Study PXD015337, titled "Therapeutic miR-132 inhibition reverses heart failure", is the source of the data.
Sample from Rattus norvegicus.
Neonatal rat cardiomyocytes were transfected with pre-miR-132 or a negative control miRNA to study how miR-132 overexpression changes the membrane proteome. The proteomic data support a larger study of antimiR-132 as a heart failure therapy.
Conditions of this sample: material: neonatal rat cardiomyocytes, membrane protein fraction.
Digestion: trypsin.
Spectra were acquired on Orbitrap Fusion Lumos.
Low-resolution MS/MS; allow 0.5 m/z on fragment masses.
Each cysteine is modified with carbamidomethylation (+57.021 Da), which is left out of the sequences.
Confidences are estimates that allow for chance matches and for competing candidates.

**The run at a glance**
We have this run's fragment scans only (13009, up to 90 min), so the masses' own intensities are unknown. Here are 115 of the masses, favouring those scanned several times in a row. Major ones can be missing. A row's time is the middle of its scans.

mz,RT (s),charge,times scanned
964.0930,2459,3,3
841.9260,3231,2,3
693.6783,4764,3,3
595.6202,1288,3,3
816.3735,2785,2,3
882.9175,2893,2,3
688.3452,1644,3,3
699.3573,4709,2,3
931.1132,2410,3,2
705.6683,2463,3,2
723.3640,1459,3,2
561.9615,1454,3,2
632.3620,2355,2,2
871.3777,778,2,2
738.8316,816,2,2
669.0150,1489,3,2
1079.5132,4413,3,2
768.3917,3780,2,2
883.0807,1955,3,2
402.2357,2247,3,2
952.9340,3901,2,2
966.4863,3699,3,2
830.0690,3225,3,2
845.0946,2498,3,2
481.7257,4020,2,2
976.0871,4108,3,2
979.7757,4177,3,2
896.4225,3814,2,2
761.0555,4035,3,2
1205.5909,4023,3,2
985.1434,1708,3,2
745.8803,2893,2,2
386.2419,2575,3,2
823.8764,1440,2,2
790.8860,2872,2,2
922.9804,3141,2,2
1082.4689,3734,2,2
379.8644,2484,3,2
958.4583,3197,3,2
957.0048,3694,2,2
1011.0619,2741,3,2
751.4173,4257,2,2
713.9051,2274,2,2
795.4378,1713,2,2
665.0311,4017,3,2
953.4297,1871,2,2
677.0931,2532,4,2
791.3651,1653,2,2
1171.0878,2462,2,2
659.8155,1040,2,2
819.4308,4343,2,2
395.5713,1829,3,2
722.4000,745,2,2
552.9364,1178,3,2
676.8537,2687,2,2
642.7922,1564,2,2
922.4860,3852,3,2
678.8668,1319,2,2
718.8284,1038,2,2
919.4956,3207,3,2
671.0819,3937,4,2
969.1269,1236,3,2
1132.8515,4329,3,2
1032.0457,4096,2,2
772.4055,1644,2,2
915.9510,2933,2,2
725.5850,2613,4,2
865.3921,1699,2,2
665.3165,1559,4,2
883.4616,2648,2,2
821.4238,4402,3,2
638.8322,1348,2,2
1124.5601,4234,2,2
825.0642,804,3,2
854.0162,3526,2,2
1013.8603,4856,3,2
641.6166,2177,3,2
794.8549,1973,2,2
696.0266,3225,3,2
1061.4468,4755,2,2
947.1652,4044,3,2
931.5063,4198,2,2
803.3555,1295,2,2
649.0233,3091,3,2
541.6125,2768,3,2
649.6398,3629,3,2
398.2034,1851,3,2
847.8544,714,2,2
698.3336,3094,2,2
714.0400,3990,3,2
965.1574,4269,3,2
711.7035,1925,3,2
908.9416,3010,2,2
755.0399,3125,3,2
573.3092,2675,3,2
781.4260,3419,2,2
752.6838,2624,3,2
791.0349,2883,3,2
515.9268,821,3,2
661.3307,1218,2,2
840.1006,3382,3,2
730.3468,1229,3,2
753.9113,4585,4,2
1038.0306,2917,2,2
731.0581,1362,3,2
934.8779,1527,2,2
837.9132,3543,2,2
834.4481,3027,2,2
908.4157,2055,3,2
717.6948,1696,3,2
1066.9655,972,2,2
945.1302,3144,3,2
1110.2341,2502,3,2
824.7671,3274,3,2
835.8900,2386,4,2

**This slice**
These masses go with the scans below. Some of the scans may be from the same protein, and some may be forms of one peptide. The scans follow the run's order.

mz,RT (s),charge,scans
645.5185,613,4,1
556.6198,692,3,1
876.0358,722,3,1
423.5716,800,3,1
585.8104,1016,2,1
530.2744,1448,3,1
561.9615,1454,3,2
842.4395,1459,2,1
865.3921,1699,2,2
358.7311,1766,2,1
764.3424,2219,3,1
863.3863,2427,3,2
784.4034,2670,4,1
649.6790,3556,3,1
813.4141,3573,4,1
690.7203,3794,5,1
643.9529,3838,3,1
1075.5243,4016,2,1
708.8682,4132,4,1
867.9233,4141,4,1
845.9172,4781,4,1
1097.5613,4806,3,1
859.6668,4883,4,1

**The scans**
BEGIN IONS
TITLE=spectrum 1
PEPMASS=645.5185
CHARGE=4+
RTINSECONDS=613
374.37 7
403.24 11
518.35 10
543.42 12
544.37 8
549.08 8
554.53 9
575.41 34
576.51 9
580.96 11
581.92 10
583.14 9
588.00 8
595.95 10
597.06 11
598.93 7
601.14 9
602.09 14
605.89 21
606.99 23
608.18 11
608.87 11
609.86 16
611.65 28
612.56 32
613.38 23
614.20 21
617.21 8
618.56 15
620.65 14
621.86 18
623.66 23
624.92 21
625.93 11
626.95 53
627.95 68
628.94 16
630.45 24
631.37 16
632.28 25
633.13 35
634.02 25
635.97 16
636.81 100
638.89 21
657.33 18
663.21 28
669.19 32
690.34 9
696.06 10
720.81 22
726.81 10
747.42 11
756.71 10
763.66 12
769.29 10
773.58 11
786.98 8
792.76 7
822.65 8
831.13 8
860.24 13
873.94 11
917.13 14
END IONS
Matches:
  QALEEKEKDDDDEDGDGDGDGAAGK (99%)
Fragment annotation: y19 3+ (627.95); y7 (575.41); b18 3+ (669.19); b16 2+ (917.13); y5 (403.24); b13 2+ (773.58); y9 (747.42); y6 (518.35); y7 iso1 (576.51); y8 (690.34); b14 2+ (831.13); b23 3+ (792.76); y9 2+ (374.37)

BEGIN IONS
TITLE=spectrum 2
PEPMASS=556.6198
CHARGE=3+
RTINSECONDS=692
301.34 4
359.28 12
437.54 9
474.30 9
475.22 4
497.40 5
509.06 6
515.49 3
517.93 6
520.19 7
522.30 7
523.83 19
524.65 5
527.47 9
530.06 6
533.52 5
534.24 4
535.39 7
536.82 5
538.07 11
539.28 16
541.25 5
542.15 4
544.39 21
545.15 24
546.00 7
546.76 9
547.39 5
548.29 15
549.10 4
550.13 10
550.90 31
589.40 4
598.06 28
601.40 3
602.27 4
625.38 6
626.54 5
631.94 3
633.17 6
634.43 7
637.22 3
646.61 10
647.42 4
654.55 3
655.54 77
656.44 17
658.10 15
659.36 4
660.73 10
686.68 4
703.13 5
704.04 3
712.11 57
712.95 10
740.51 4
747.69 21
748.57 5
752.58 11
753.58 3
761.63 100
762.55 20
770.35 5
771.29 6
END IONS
Matches:
  HSERDRVQADDLVK (99%)
Fragment annotation: b13 2+ (761.63); b11 2+ (655.54); b12 2+ (712.11); prec-H2O 3+ (550.90); b10 2+ (598.06); y11 2+ (658.10); y3 (359.28); b13-H2O 2+ (752.58); b11 3+ (437.54); y4 (474.30); b5 (625.38)

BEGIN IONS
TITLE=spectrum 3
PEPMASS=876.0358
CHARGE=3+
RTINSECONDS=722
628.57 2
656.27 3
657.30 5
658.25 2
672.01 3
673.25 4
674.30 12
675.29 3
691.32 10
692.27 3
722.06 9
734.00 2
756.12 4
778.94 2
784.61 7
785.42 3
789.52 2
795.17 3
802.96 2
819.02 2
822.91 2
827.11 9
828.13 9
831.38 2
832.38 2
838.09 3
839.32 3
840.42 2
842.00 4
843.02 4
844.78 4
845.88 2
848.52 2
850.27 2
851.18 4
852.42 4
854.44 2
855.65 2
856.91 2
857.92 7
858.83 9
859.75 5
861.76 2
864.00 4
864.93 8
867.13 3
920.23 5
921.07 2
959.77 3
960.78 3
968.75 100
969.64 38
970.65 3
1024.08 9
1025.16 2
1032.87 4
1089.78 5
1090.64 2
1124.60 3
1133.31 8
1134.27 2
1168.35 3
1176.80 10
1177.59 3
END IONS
Matches:
  CNSSNQPPSSGPASSTSCTGNTYHK (99%)
Fragment annotation: y19 2+ (968.75); b6-NH3 (674.30); b6 (691.32); y23 2+ (1176.80); b6-NH3 iso1 (675.29); b6 iso1 (692.27)

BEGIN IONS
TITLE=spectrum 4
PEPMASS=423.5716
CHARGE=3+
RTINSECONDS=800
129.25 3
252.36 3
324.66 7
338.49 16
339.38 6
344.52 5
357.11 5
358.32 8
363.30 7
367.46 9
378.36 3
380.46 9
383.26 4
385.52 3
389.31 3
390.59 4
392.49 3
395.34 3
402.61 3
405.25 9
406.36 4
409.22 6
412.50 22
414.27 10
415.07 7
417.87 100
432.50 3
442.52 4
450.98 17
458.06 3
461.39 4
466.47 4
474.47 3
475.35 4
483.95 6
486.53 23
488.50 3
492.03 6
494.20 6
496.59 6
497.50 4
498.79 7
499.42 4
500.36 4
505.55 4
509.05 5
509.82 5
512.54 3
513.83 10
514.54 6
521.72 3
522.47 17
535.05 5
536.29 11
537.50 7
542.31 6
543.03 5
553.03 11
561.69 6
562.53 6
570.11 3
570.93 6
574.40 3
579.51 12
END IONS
Matches:
  EAHKAPVFIEK (98%)
Fragment annotation: prec-H2O 3+ (417.87); b3 (338.49); y4 (536.29); b10-H2O 2+ (553.03); y3 (389.31)

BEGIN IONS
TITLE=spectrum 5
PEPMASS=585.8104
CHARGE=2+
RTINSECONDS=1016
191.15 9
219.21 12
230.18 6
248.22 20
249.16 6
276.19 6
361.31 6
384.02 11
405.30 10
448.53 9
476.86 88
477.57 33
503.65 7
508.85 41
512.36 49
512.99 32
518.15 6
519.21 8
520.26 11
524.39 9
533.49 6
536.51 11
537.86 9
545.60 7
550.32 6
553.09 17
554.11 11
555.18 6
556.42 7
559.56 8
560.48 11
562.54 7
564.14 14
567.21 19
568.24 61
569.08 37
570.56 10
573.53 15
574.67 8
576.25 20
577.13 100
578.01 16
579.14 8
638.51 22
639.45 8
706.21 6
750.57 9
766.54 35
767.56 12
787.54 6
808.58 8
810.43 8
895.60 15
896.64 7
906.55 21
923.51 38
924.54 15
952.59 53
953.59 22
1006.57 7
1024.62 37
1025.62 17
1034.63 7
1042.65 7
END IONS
Matches:
  FAGEKNYLTK (99%)
Fragment annotation: prec-H2O 2+ (577.13); y8 2+ (476.86); y8 (952.59); y9 2+ (512.36); b8 (923.51); b9 (1024.62); y6 (766.54); y5 (638.51); y8 iso1 (953.59); b8-NH3 (906.55); y2 or a3 (248.22); b9 iso1 (1025.62); y7 (895.60); b8 iso1 (924.54); y6 iso1 (767.56); b2 (219.21); y6 2+ (384.02); b4 (405.30); y4 (524.39); a2 (191.15); y7 2+ (448.53); b7 (810.43); y5 iso1 (639.45); y7 iso1 (896.64); b3 (276.19); b5 (533.49); y3 (361.31); y2-H2O (230.18)

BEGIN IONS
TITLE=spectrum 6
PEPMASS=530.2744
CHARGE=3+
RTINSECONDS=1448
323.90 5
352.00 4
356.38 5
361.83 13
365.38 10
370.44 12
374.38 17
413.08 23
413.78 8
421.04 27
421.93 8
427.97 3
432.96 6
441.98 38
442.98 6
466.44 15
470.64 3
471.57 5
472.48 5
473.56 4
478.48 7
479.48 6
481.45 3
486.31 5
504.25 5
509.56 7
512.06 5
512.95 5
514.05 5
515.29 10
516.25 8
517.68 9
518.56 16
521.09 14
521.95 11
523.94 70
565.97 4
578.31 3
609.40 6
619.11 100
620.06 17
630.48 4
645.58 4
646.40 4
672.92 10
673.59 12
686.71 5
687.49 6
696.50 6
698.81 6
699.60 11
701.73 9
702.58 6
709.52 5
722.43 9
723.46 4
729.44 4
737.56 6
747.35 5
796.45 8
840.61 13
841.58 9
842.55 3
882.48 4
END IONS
Matches:
  AALEYVTEPELEPK (55%)
  something else (45%)
Fragment annotation: y7 2+ (421.04); y9 2+ (521.09); b12 2+ (673.59); y4 (486.31)

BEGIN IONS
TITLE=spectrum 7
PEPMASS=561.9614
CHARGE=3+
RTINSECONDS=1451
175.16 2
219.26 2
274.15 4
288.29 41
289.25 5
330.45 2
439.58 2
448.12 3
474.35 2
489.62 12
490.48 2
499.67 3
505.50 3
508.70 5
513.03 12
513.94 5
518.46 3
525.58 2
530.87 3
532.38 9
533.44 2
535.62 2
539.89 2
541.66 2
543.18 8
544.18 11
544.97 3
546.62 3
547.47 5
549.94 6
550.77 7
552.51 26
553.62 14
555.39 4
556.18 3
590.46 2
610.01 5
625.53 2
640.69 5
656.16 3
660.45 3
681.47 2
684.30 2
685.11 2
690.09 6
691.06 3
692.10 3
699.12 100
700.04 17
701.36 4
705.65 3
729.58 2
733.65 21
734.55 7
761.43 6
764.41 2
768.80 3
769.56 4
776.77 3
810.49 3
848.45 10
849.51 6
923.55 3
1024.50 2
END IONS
Against scan 5, the neutral mass is about 513.26 Da heavier. Shared peaks include that scan's b2, b7, b8 and b9. Moved by the same mass, divided by the ion's charge: that scan's y8 2+ to 733.65 (y12 2+ here).
Matches:
  FAGEKNYLTKEDLR (99%)
Fragment annotation: b12 2+ (699.12); y2 (288.29); y12 2+ (733.65); b9 2+ (513.03); y12 3+ (489.62); y4 (532.38); y6 (761.43); y5 (660.45); b8 (923.55); b7 (810.49); y1 (175.16); b9 (1024.50); b2 (219.26)

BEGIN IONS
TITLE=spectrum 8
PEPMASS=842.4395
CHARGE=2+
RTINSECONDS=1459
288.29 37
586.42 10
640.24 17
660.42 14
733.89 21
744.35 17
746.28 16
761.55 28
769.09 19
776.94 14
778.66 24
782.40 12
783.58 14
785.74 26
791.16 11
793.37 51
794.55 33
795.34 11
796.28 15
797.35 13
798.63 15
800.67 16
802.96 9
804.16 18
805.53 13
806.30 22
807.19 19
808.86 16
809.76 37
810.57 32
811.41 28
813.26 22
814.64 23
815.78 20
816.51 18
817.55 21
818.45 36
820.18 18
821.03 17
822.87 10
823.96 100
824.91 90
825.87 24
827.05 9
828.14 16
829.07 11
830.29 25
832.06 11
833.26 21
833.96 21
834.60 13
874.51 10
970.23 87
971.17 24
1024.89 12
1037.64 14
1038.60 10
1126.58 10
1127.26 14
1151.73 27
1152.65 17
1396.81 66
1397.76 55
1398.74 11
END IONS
The same neutral mass as scan 7, at another charge and at about the same time. The peaks in common include that scan's y2, y5 and y6.
Matches:
  FAGEKNYLTKEDLR (99%)
Fragment annotation: b12 (1396.81); b12 iso1 (1397.76); y2 (288.29); y6 (761.55); y9 (1151.73); y13 2+ (769.09); y8 (1037.64); y5 (660.42); y8 iso1 (1038.60); y7 (874.51)

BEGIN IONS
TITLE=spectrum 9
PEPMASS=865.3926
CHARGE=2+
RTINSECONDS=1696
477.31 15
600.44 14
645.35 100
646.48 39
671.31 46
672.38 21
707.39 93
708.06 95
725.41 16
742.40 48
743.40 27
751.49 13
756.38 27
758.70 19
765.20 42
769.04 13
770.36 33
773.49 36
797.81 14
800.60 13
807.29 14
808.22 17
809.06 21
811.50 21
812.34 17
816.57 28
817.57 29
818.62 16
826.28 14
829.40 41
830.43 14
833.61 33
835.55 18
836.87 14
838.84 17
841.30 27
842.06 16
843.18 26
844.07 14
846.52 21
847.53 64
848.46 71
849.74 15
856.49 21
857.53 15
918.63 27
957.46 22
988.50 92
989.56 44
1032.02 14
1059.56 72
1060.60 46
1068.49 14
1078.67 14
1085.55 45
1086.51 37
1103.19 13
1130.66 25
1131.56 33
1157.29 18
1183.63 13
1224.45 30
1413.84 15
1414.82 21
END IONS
Matches:
  NSDPWAASQQPASDAGK (99%)
Fragment annotation: y7 (645.35); y14 2+ (707.39); y10 (988.50); y11 (1059.56); b7 (742.40); y11 iso1 (1060.60); b6 (671.31); b10 (1085.55); y10 iso1 (989.56); y15 2+ (765.20); b8 (829.40); y7 iso1 (646.48); b10 iso1 (1086.51); y8 (773.49); b7 iso1 (743.40); y12 (1130.66); b9 (957.46); b6 iso1 (672.38); prec-H2O 2+ (856.49); b7-NH3 (725.41); y5 (477.31); y14 (1413.84); b8 iso1 (830.43); b10-NH3 (1068.49)

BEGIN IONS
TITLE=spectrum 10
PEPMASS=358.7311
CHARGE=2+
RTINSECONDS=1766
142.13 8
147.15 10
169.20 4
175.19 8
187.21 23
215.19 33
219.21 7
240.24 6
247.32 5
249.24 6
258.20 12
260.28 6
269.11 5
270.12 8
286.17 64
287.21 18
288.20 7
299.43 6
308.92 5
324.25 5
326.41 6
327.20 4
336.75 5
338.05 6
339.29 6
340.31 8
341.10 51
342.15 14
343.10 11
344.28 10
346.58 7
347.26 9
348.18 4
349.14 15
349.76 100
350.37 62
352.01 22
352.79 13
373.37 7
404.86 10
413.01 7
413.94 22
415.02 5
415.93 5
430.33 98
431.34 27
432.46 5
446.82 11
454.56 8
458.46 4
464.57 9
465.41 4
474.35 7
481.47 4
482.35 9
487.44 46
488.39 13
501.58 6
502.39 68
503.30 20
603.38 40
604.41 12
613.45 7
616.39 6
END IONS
Matches: no peptide assigned

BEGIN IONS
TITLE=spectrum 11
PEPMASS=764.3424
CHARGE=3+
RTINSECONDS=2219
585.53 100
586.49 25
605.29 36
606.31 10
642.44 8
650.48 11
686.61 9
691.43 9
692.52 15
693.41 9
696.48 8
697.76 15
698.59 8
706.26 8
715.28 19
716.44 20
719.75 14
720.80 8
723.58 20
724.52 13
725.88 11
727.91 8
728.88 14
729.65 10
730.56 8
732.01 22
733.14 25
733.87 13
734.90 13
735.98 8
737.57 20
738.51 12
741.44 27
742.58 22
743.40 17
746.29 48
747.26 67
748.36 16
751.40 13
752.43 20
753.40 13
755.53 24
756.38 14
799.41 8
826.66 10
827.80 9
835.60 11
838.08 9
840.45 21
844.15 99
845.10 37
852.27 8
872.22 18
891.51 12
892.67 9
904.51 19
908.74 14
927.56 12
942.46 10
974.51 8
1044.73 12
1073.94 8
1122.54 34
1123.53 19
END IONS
Matches:
  SQMEEPPPPEPPTGPSEAEER (90%)
Fragment annotation: y11 2+ (585.53); y16 2+ (844.15); y14 2+ (747.26); b5 (605.29); b10 (1122.54); b10 iso1 (1123.53); y17 2+ (908.74); b5 iso1 (606.31)

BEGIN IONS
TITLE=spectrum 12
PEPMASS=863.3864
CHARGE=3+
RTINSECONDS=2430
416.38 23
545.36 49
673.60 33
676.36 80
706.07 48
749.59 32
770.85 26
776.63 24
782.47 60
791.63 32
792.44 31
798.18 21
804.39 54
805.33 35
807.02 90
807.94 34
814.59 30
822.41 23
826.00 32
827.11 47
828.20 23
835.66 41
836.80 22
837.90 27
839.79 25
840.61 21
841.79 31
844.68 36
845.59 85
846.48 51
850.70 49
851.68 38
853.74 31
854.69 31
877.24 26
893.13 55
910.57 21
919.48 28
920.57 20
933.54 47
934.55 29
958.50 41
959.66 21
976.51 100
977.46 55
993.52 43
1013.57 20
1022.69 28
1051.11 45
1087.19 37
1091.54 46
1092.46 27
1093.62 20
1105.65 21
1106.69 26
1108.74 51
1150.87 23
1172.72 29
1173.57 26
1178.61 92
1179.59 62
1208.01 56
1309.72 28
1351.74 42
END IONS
Matches:
  LMKDNKDTFGEMSDGDMQEQLR (99%)
Fragment annotation: y8 (976.51); y10 (1178.61); b14 2+ (807.02); b7 (845.59); y10 iso1 (1179.59); b21 2+ (1208.01); b16 2+ (893.13); y8 iso1 (977.46); y6 (804.39); b7 iso1 (846.48); y19 2+ (1108.74); y4 (545.36); b12 2+ (706.07); y9 (1091.54); y18 2+ (1051.11); b15 2+ (835.66); b17 2+ (958.50); b19 2+ (1087.19); y6 iso1 (805.33); b13 2+ (749.59); y21 3+ (826.00); y20 2+ (1172.72); y7 (919.48); b18 2+ (1022.69); y11 (1309.72); y9 iso1 (1092.46); y3 (416.38); b20 2+ (1150.87); y7 iso1 (920.57); b18-H2O 2+ (1013.57)

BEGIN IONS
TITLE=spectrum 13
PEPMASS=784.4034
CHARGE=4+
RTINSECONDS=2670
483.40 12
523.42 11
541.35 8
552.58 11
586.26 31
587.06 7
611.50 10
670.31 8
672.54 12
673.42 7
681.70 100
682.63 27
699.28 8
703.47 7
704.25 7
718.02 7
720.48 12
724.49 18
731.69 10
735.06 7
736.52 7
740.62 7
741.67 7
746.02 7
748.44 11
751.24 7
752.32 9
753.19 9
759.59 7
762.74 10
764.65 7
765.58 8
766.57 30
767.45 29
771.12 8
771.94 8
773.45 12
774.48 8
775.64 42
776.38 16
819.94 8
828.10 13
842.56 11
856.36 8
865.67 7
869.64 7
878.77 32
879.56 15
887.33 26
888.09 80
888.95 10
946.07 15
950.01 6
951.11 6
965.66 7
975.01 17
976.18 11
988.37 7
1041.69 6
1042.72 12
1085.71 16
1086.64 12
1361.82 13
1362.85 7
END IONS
Matches:
  HRGPSAQPEPEAGVTASTPPDSPQEPLLLR (90%)
Fragment annotation: y12 2+ (681.70); y14 2+ (775.64); b18-H2O 2+ (878.77); b18 2+ (887.33); y19 2+ (975.01); b22 2+ (1085.71); y12 (1361.82); b17-H2O 2+ (828.10); y8 2+ (483.40); y5 (611.50); y12 iso1 (1362.85); y8 (965.66); y6 (740.62)

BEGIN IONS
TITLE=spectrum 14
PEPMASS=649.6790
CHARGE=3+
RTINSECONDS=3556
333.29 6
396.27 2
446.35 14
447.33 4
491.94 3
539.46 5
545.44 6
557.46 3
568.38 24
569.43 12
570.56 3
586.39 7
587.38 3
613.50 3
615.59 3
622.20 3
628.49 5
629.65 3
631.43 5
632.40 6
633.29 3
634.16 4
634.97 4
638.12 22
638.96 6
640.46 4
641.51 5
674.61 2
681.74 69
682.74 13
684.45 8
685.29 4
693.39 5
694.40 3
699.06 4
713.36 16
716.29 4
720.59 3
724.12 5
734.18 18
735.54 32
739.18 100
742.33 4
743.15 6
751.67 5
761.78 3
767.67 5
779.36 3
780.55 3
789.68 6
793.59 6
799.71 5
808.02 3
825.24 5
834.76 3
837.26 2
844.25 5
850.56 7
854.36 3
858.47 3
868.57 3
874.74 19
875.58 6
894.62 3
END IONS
Matches:
  QAVDGDPKEITFTVLASR (99%)
Fragment annotation: y13 2+ (739.18); y12 2+ (681.74); y16 2+ (874.74); y4 (446.35); b6 (586.39); y5 (545.44); y3 (333.29); y7 (793.59); y6-H2O (628.49); y4 iso1 (447.33); y8 (894.62); b6 iso1 (587.38); y6-H2O iso1 (629.65); b4-H2O (396.27)

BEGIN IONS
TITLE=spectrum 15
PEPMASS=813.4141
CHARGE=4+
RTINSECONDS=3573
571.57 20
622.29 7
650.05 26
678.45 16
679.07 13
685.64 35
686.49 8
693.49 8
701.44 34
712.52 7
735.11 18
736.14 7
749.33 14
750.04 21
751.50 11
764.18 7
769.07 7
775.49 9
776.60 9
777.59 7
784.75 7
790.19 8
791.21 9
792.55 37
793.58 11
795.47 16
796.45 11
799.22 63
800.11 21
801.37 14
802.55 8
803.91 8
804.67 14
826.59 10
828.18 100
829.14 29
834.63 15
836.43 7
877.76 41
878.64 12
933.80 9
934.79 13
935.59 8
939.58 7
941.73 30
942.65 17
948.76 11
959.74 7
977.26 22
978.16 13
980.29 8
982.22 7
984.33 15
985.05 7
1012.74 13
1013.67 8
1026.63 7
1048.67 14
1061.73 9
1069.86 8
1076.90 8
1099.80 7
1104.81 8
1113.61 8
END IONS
Matches:
  FTFHLEPQVQAAQVADIPAASQRPEQDTR (99%)
Fragment annotation: y15 2+ (828.18); b14 2+ (799.22); y16 2+ (877.76); y14 2+ (792.55); b12 2+ (685.64); y17 2+ (941.73); b11 2+ (650.05); y18 2+ (977.26); y13 2+ (735.11); b15 2+ (834.63); b13 2+ (749.33); y19 2+ (1012.74); b17 2+ (948.76); b6 (775.49)

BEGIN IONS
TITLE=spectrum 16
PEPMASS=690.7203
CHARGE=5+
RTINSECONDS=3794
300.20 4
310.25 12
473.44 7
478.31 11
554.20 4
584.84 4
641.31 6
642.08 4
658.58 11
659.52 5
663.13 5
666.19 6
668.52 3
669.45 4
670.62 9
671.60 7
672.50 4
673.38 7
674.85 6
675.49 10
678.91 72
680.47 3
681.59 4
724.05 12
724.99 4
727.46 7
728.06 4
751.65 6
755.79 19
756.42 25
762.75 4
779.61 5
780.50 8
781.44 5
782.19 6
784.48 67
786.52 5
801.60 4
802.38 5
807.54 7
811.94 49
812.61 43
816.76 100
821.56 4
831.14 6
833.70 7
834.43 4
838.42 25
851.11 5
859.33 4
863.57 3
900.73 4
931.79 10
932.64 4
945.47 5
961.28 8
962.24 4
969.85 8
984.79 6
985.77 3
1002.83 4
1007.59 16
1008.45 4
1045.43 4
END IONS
Matches:
  TSELNLDQFHDKTPYTIMFGPDKCGEDYK (99%)
Fragment annotation: b7-NH3 or b13-H2O 2+ (756.42); y12 2+ (724.05); y2 (310.25); y11 2+ or b6 (658.58); y23 3+ (931.79); y13 2+ or b20 3+ (780.50); y4 (554.20)

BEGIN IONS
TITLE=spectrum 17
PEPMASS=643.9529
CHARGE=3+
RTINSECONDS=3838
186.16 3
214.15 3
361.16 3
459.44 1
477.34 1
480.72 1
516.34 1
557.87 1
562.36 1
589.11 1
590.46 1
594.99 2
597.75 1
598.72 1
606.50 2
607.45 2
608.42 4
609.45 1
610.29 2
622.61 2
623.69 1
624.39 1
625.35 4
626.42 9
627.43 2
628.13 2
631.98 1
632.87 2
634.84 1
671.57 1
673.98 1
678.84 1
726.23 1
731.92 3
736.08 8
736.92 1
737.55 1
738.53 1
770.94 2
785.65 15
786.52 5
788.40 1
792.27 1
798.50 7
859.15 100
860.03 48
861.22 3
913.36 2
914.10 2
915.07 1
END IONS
Matches:
  TLEDLTLDSGYGAGDSCR (60%)
  something else (40%)
Fragment annotation: y15-NH3 2+ (785.65); b16 2+ (798.50)

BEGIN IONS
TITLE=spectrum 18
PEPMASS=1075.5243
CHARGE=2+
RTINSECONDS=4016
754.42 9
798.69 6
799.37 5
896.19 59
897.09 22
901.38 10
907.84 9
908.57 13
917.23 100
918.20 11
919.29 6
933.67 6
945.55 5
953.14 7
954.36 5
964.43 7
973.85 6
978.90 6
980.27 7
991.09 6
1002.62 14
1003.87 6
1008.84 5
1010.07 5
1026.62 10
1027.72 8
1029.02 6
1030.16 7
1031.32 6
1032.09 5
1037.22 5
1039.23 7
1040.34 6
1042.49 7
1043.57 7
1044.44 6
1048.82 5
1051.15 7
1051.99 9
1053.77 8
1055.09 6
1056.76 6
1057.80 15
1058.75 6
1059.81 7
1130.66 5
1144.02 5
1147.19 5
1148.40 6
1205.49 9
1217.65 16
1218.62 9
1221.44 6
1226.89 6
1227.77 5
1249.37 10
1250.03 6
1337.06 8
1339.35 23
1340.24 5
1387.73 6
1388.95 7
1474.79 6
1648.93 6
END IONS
Matches:
  FGIPSSSSGLSQTFTSTGNFK (99%)
Fragment annotation: y18 2+ (917.23); y11 (1217.65); y9 (1002.62); y8 (901.38); y7 (754.42); y11 iso1 (1218.62); b10 (933.67); y16 (1648.93); y14 (1474.79); y13 (1387.73)

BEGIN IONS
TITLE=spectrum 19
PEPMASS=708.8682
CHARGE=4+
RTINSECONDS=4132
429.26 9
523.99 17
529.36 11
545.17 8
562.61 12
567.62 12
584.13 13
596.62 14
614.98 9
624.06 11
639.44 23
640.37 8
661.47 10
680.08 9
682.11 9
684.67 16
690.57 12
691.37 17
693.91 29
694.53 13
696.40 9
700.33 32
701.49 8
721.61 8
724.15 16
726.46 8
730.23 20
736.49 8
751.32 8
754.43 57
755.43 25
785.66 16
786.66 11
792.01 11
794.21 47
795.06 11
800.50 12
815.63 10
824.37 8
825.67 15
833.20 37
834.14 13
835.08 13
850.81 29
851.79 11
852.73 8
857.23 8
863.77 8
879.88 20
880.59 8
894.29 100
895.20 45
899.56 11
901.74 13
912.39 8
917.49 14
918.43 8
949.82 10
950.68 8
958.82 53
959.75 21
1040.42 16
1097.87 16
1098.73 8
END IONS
Matches:
  HSFGPLDYESLQQELALKDTVWKK (90%)
Fragment annotation: y15 2+ (894.29); b7 (754.43); y16 2+ (958.82); y13 2+ (794.21); y14 2+ (850.81); b7 iso1 (755.43); b6 (639.44); y12 2+ (730.23); y17 2+ (1040.42); y18 2+ (1097.87); b8 (917.49); y14 3+ or b10 2+ (567.62); b11 2+ (624.06); y5 (661.47); b4 (429.26); b8 iso1 (918.43); b6 iso1 (640.37); b7-H2O (736.49)

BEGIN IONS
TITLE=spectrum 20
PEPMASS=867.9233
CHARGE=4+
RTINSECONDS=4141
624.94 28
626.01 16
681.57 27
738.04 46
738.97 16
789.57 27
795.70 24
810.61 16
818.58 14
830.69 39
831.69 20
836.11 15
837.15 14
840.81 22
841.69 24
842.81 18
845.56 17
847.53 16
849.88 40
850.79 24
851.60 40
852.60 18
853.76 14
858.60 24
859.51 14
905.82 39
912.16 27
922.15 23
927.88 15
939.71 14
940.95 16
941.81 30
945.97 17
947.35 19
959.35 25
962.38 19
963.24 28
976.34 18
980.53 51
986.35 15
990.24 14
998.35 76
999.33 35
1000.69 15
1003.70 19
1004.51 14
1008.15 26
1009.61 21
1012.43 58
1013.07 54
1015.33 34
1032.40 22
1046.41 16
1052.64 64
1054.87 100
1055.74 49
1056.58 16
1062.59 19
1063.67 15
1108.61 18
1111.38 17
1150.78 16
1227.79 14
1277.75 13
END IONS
Matches:
  DSSHPVHVDNCILNAESLVCIKEPPAYTFR (90%)
Fragment annotation: y18 2+ (1054.87); y17 2+ (998.35); y8 (980.53); b13 2+ (738.04); y7 (851.60); y15 2+ or b24 3+ (905.82); b15 2+ or b22 3+ (830.69); b11 2+ (624.94); b12 2+ (681.57); y9 (1108.61); y7 iso1 (852.60); y19 2+ (1111.38); y16 2+ (940.95)

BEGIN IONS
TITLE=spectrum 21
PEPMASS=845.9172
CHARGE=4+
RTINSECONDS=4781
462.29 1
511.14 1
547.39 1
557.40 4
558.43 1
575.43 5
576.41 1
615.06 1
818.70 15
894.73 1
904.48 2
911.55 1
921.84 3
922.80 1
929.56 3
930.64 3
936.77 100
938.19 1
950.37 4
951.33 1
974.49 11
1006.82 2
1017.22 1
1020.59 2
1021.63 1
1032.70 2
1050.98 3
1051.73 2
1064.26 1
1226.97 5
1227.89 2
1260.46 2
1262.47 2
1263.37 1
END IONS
Matches:
  CATELPWAPDLDLGPASSLNHDPGAAALHDLR (90%)
Fragment annotation: y24 2+ (1226.97); b5 (575.43); y19 2+ (950.37); b5-H2O (557.40); y18 2+ (921.84); y30 3+ (1050.98); b8 (929.56); b5 iso1 (576.41); b5-H2O iso1 (558.43)

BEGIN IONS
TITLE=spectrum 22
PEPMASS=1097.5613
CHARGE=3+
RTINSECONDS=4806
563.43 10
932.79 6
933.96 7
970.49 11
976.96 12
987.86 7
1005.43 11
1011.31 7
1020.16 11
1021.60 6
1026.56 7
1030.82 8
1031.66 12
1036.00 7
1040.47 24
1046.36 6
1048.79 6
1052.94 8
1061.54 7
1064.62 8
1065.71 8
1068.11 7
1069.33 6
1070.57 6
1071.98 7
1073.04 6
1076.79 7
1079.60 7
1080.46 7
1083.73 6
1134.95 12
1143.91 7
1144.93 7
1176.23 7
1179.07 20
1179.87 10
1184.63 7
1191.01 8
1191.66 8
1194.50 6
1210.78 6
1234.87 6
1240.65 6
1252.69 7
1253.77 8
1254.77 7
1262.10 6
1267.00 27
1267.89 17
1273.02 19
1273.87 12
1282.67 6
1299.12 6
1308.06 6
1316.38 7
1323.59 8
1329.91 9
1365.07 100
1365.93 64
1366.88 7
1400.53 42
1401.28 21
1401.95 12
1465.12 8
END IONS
Matches:
  VTYKAPVPTGEVYFADSFDRGSLSGWILSK (60%)
  something else (40%)
Fragment annotation: y25 2+ (1365.07); y26 2+ (1400.53); y23 2+ (1267.00); b28 3+ (1020.16); b5 (563.43); y19-H2O 2+ (1065.71); y29 3+ (1064.62); y24 2+ (1316.38)

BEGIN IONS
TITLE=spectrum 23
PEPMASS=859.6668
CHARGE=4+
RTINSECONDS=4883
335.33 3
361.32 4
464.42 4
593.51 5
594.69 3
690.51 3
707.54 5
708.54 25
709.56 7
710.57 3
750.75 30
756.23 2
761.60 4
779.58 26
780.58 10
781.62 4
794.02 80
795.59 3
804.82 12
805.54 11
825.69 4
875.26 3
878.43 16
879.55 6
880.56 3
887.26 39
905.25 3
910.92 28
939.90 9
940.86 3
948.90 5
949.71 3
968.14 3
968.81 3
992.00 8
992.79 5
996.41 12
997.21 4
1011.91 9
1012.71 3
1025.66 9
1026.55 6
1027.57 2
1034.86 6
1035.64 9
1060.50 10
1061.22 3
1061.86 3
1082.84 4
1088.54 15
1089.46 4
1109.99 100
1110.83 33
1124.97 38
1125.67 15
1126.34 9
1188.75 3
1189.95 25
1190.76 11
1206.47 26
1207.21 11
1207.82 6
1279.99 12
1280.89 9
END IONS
Matches:
  LYSEEKPLEAVPHLEAALQEYFVADEECR (99%)
Fragment annotation: b20 2+ (1124.97); b6 (750.75); y6 (779.58); b21 2+ (1206.47); y5 (708.54); b18 2+ (996.41); b22 2+ (1279.99); b19 2+ (1060.50); y6 iso1 (780.58); y8 (1025.66); b17 2+ (939.90); y5 iso1 (709.56); y8 iso1 (1026.55); y4 (593.51); y3 (464.42); y6-H2O (761.60); y2 (335.33); y5-H2O (690.51); y9 (1188.75); y4 iso1 (594.69)

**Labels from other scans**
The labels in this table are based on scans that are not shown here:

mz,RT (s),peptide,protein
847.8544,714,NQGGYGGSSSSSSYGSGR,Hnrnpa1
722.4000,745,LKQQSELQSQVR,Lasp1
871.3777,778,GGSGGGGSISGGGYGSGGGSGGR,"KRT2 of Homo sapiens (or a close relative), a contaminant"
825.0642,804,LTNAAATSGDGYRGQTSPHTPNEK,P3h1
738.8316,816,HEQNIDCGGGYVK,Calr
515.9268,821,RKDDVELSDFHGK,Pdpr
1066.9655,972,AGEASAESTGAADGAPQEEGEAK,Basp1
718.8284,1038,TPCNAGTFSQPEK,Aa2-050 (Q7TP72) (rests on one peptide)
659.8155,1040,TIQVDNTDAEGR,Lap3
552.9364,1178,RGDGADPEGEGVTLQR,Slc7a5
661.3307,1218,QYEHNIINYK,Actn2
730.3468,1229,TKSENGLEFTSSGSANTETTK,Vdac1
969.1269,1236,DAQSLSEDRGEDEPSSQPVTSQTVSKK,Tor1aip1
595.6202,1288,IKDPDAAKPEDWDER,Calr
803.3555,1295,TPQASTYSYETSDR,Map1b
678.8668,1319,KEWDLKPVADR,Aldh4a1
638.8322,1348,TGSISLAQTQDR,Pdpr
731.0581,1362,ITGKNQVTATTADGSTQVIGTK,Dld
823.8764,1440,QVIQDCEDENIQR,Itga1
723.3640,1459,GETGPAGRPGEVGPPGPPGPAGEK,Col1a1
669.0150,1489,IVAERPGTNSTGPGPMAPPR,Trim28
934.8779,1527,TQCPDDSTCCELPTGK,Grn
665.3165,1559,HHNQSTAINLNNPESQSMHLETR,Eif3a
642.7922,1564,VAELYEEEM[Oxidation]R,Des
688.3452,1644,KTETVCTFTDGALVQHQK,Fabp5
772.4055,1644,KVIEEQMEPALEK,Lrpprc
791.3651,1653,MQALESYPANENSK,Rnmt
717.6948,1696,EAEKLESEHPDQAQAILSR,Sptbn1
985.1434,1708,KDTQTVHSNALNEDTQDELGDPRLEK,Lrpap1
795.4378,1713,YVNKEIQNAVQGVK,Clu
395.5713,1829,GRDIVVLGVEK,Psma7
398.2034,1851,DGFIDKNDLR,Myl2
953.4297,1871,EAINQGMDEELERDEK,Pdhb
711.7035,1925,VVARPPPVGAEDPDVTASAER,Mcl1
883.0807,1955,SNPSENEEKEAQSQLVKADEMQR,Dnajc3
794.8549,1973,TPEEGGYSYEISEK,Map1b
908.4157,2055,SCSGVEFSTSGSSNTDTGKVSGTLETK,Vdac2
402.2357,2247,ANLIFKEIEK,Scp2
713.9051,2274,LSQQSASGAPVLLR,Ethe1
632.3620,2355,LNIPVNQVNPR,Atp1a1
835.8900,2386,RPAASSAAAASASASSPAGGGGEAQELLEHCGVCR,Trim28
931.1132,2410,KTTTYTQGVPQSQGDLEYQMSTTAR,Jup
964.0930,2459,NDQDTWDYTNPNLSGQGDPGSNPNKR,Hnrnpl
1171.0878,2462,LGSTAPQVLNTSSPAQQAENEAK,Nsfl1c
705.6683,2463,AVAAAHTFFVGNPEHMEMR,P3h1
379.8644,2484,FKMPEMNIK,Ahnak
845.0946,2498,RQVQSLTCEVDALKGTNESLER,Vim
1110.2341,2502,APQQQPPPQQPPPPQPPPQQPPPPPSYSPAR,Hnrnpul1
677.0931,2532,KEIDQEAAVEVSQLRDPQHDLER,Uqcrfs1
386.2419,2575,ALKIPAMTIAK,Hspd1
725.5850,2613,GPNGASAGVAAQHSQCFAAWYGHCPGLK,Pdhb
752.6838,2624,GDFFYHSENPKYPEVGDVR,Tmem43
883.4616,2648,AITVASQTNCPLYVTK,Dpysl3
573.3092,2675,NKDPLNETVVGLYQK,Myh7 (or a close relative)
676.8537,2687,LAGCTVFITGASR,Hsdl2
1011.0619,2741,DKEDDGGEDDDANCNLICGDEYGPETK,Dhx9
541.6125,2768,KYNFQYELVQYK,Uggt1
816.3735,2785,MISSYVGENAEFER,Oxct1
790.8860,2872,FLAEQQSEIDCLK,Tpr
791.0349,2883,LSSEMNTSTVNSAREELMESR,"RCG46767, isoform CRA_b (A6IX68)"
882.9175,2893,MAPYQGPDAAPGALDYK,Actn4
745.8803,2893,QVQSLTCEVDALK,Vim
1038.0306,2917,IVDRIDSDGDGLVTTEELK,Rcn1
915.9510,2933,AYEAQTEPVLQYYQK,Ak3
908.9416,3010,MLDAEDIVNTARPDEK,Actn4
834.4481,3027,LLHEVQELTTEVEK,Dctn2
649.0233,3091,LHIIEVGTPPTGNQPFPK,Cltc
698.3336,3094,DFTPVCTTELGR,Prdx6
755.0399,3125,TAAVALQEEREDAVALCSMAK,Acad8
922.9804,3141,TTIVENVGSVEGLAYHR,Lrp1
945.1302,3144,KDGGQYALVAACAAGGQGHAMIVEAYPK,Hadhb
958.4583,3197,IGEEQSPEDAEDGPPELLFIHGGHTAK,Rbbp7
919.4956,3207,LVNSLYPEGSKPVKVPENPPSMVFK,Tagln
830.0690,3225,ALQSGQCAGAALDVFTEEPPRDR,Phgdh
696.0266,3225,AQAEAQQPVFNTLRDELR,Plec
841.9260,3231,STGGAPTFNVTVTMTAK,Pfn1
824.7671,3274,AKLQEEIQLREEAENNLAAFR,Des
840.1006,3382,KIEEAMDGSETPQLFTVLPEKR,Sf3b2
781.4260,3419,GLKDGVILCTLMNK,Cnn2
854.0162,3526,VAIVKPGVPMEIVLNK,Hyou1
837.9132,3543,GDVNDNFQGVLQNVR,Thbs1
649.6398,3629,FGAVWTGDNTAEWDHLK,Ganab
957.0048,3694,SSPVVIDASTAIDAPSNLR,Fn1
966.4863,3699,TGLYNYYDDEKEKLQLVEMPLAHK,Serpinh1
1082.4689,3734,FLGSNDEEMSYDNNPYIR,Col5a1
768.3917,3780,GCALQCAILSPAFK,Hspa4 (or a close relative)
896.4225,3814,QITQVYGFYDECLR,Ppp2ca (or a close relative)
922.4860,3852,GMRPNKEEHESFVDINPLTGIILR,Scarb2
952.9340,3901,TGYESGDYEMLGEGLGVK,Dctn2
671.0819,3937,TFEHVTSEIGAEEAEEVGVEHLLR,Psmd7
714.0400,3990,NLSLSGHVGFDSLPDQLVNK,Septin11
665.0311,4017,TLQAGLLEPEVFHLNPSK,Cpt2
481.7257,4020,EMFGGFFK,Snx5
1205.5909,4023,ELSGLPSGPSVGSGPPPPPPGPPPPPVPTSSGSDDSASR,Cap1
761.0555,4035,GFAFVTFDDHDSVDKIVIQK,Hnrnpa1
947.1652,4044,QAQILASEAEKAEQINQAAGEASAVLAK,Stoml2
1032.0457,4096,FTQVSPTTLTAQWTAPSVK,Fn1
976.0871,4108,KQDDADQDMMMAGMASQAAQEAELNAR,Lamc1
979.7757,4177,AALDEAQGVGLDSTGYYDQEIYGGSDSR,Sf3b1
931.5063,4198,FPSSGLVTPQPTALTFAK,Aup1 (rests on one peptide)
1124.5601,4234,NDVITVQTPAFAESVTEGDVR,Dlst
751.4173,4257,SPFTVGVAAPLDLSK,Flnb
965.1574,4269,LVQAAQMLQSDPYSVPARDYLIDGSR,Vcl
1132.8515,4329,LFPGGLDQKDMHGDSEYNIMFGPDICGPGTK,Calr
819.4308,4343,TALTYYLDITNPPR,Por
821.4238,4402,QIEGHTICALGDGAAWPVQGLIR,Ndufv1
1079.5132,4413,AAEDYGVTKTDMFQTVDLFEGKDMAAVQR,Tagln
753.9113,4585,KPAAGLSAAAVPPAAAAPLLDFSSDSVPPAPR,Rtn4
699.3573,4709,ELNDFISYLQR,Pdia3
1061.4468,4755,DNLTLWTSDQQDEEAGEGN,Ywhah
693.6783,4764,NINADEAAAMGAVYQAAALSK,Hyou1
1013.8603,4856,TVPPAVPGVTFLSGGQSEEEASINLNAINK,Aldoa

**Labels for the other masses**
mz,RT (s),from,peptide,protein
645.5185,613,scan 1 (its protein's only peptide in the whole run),QALEEKEKDDDDEDGDGDGDGAAGK,Metap2 (rests on one peptide)
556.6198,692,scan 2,HSERDRVQADDLVK,P3h1
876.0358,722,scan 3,CNSSNQPPSSGPASSTSCTGNTYHK,Nup50
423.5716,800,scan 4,EAHKAPVFIEK,Palld
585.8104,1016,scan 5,FAGEKNYLTK,S100a10
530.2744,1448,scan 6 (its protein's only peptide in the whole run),AALEYVTEPELEPK (uncertain),"Kndc1, if the peptide is right (rests on one peptide)"
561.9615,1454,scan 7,FAGEKNYLTKEDLR,S100a10
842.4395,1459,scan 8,FAGEKNYLTKEDLR,S100a10
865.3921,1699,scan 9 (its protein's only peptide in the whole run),NSDPWAASQQPASDAGK,Epn2 (rests on one peptide)
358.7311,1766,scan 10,no label,-
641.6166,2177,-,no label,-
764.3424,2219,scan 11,SQMEEPPPPEPPTGPSEAEER,Golga2
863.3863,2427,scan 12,LMKDNKDTFGEMSDGDMQEQLR,Mxra7
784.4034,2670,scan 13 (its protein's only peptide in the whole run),HRGPSAQPEPEAGVTASTPPDSPQEPLLLR,Tmub1 (rests on one peptide)
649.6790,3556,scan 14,QAVDGDPKEITFTVLASR,Icam1
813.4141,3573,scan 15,FTFHLEPQVQAAQVADIPAASQRPEQDTR,Ccdc22
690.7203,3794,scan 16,TSELNLDQFHDKTPYTIMFGPDKCGEDYK,Canx
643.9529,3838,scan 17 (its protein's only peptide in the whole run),TLEDLTLDSGYGAGDSCR (uncertain),"Abtb2, if the peptide is right (rests on one peptide)"
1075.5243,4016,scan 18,FGIPSSSSGLSQTFTSTGNFK,Nup153
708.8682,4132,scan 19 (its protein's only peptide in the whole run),HSFGPLDYESLQQELALKDTVWKK,Gls (rests on one peptide)
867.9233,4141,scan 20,DSSHPVHVDNCILNAESLVCIKEPPAYTFR,P3h1
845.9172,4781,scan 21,CATELPWAPDLDLGPASSLNHDPGAAALHDLR,P3h1
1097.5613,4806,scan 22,VTYKAPVPTGEVYFADSFDRGSLSGWILSK (uncertain),"Canx, if the peptide is right"
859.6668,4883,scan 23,LYSEEKPLEAVPHLEAALQEYFVADEECR,P3h1

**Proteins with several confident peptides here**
- Scans 2, 20, 21 and 23: 4 peptides of Prolyl 3-hydroxylase 1 (P3h1, Q9R1J8). These scans cover residues 69-100, 207-235, 573-602 and 674-687 of its 728 residues.
- Scans 5, 7 and 8: 2 peptides of Protein S100-A10 (S100a10, P05943). These scans cover residues 19-32 of its 95 residues.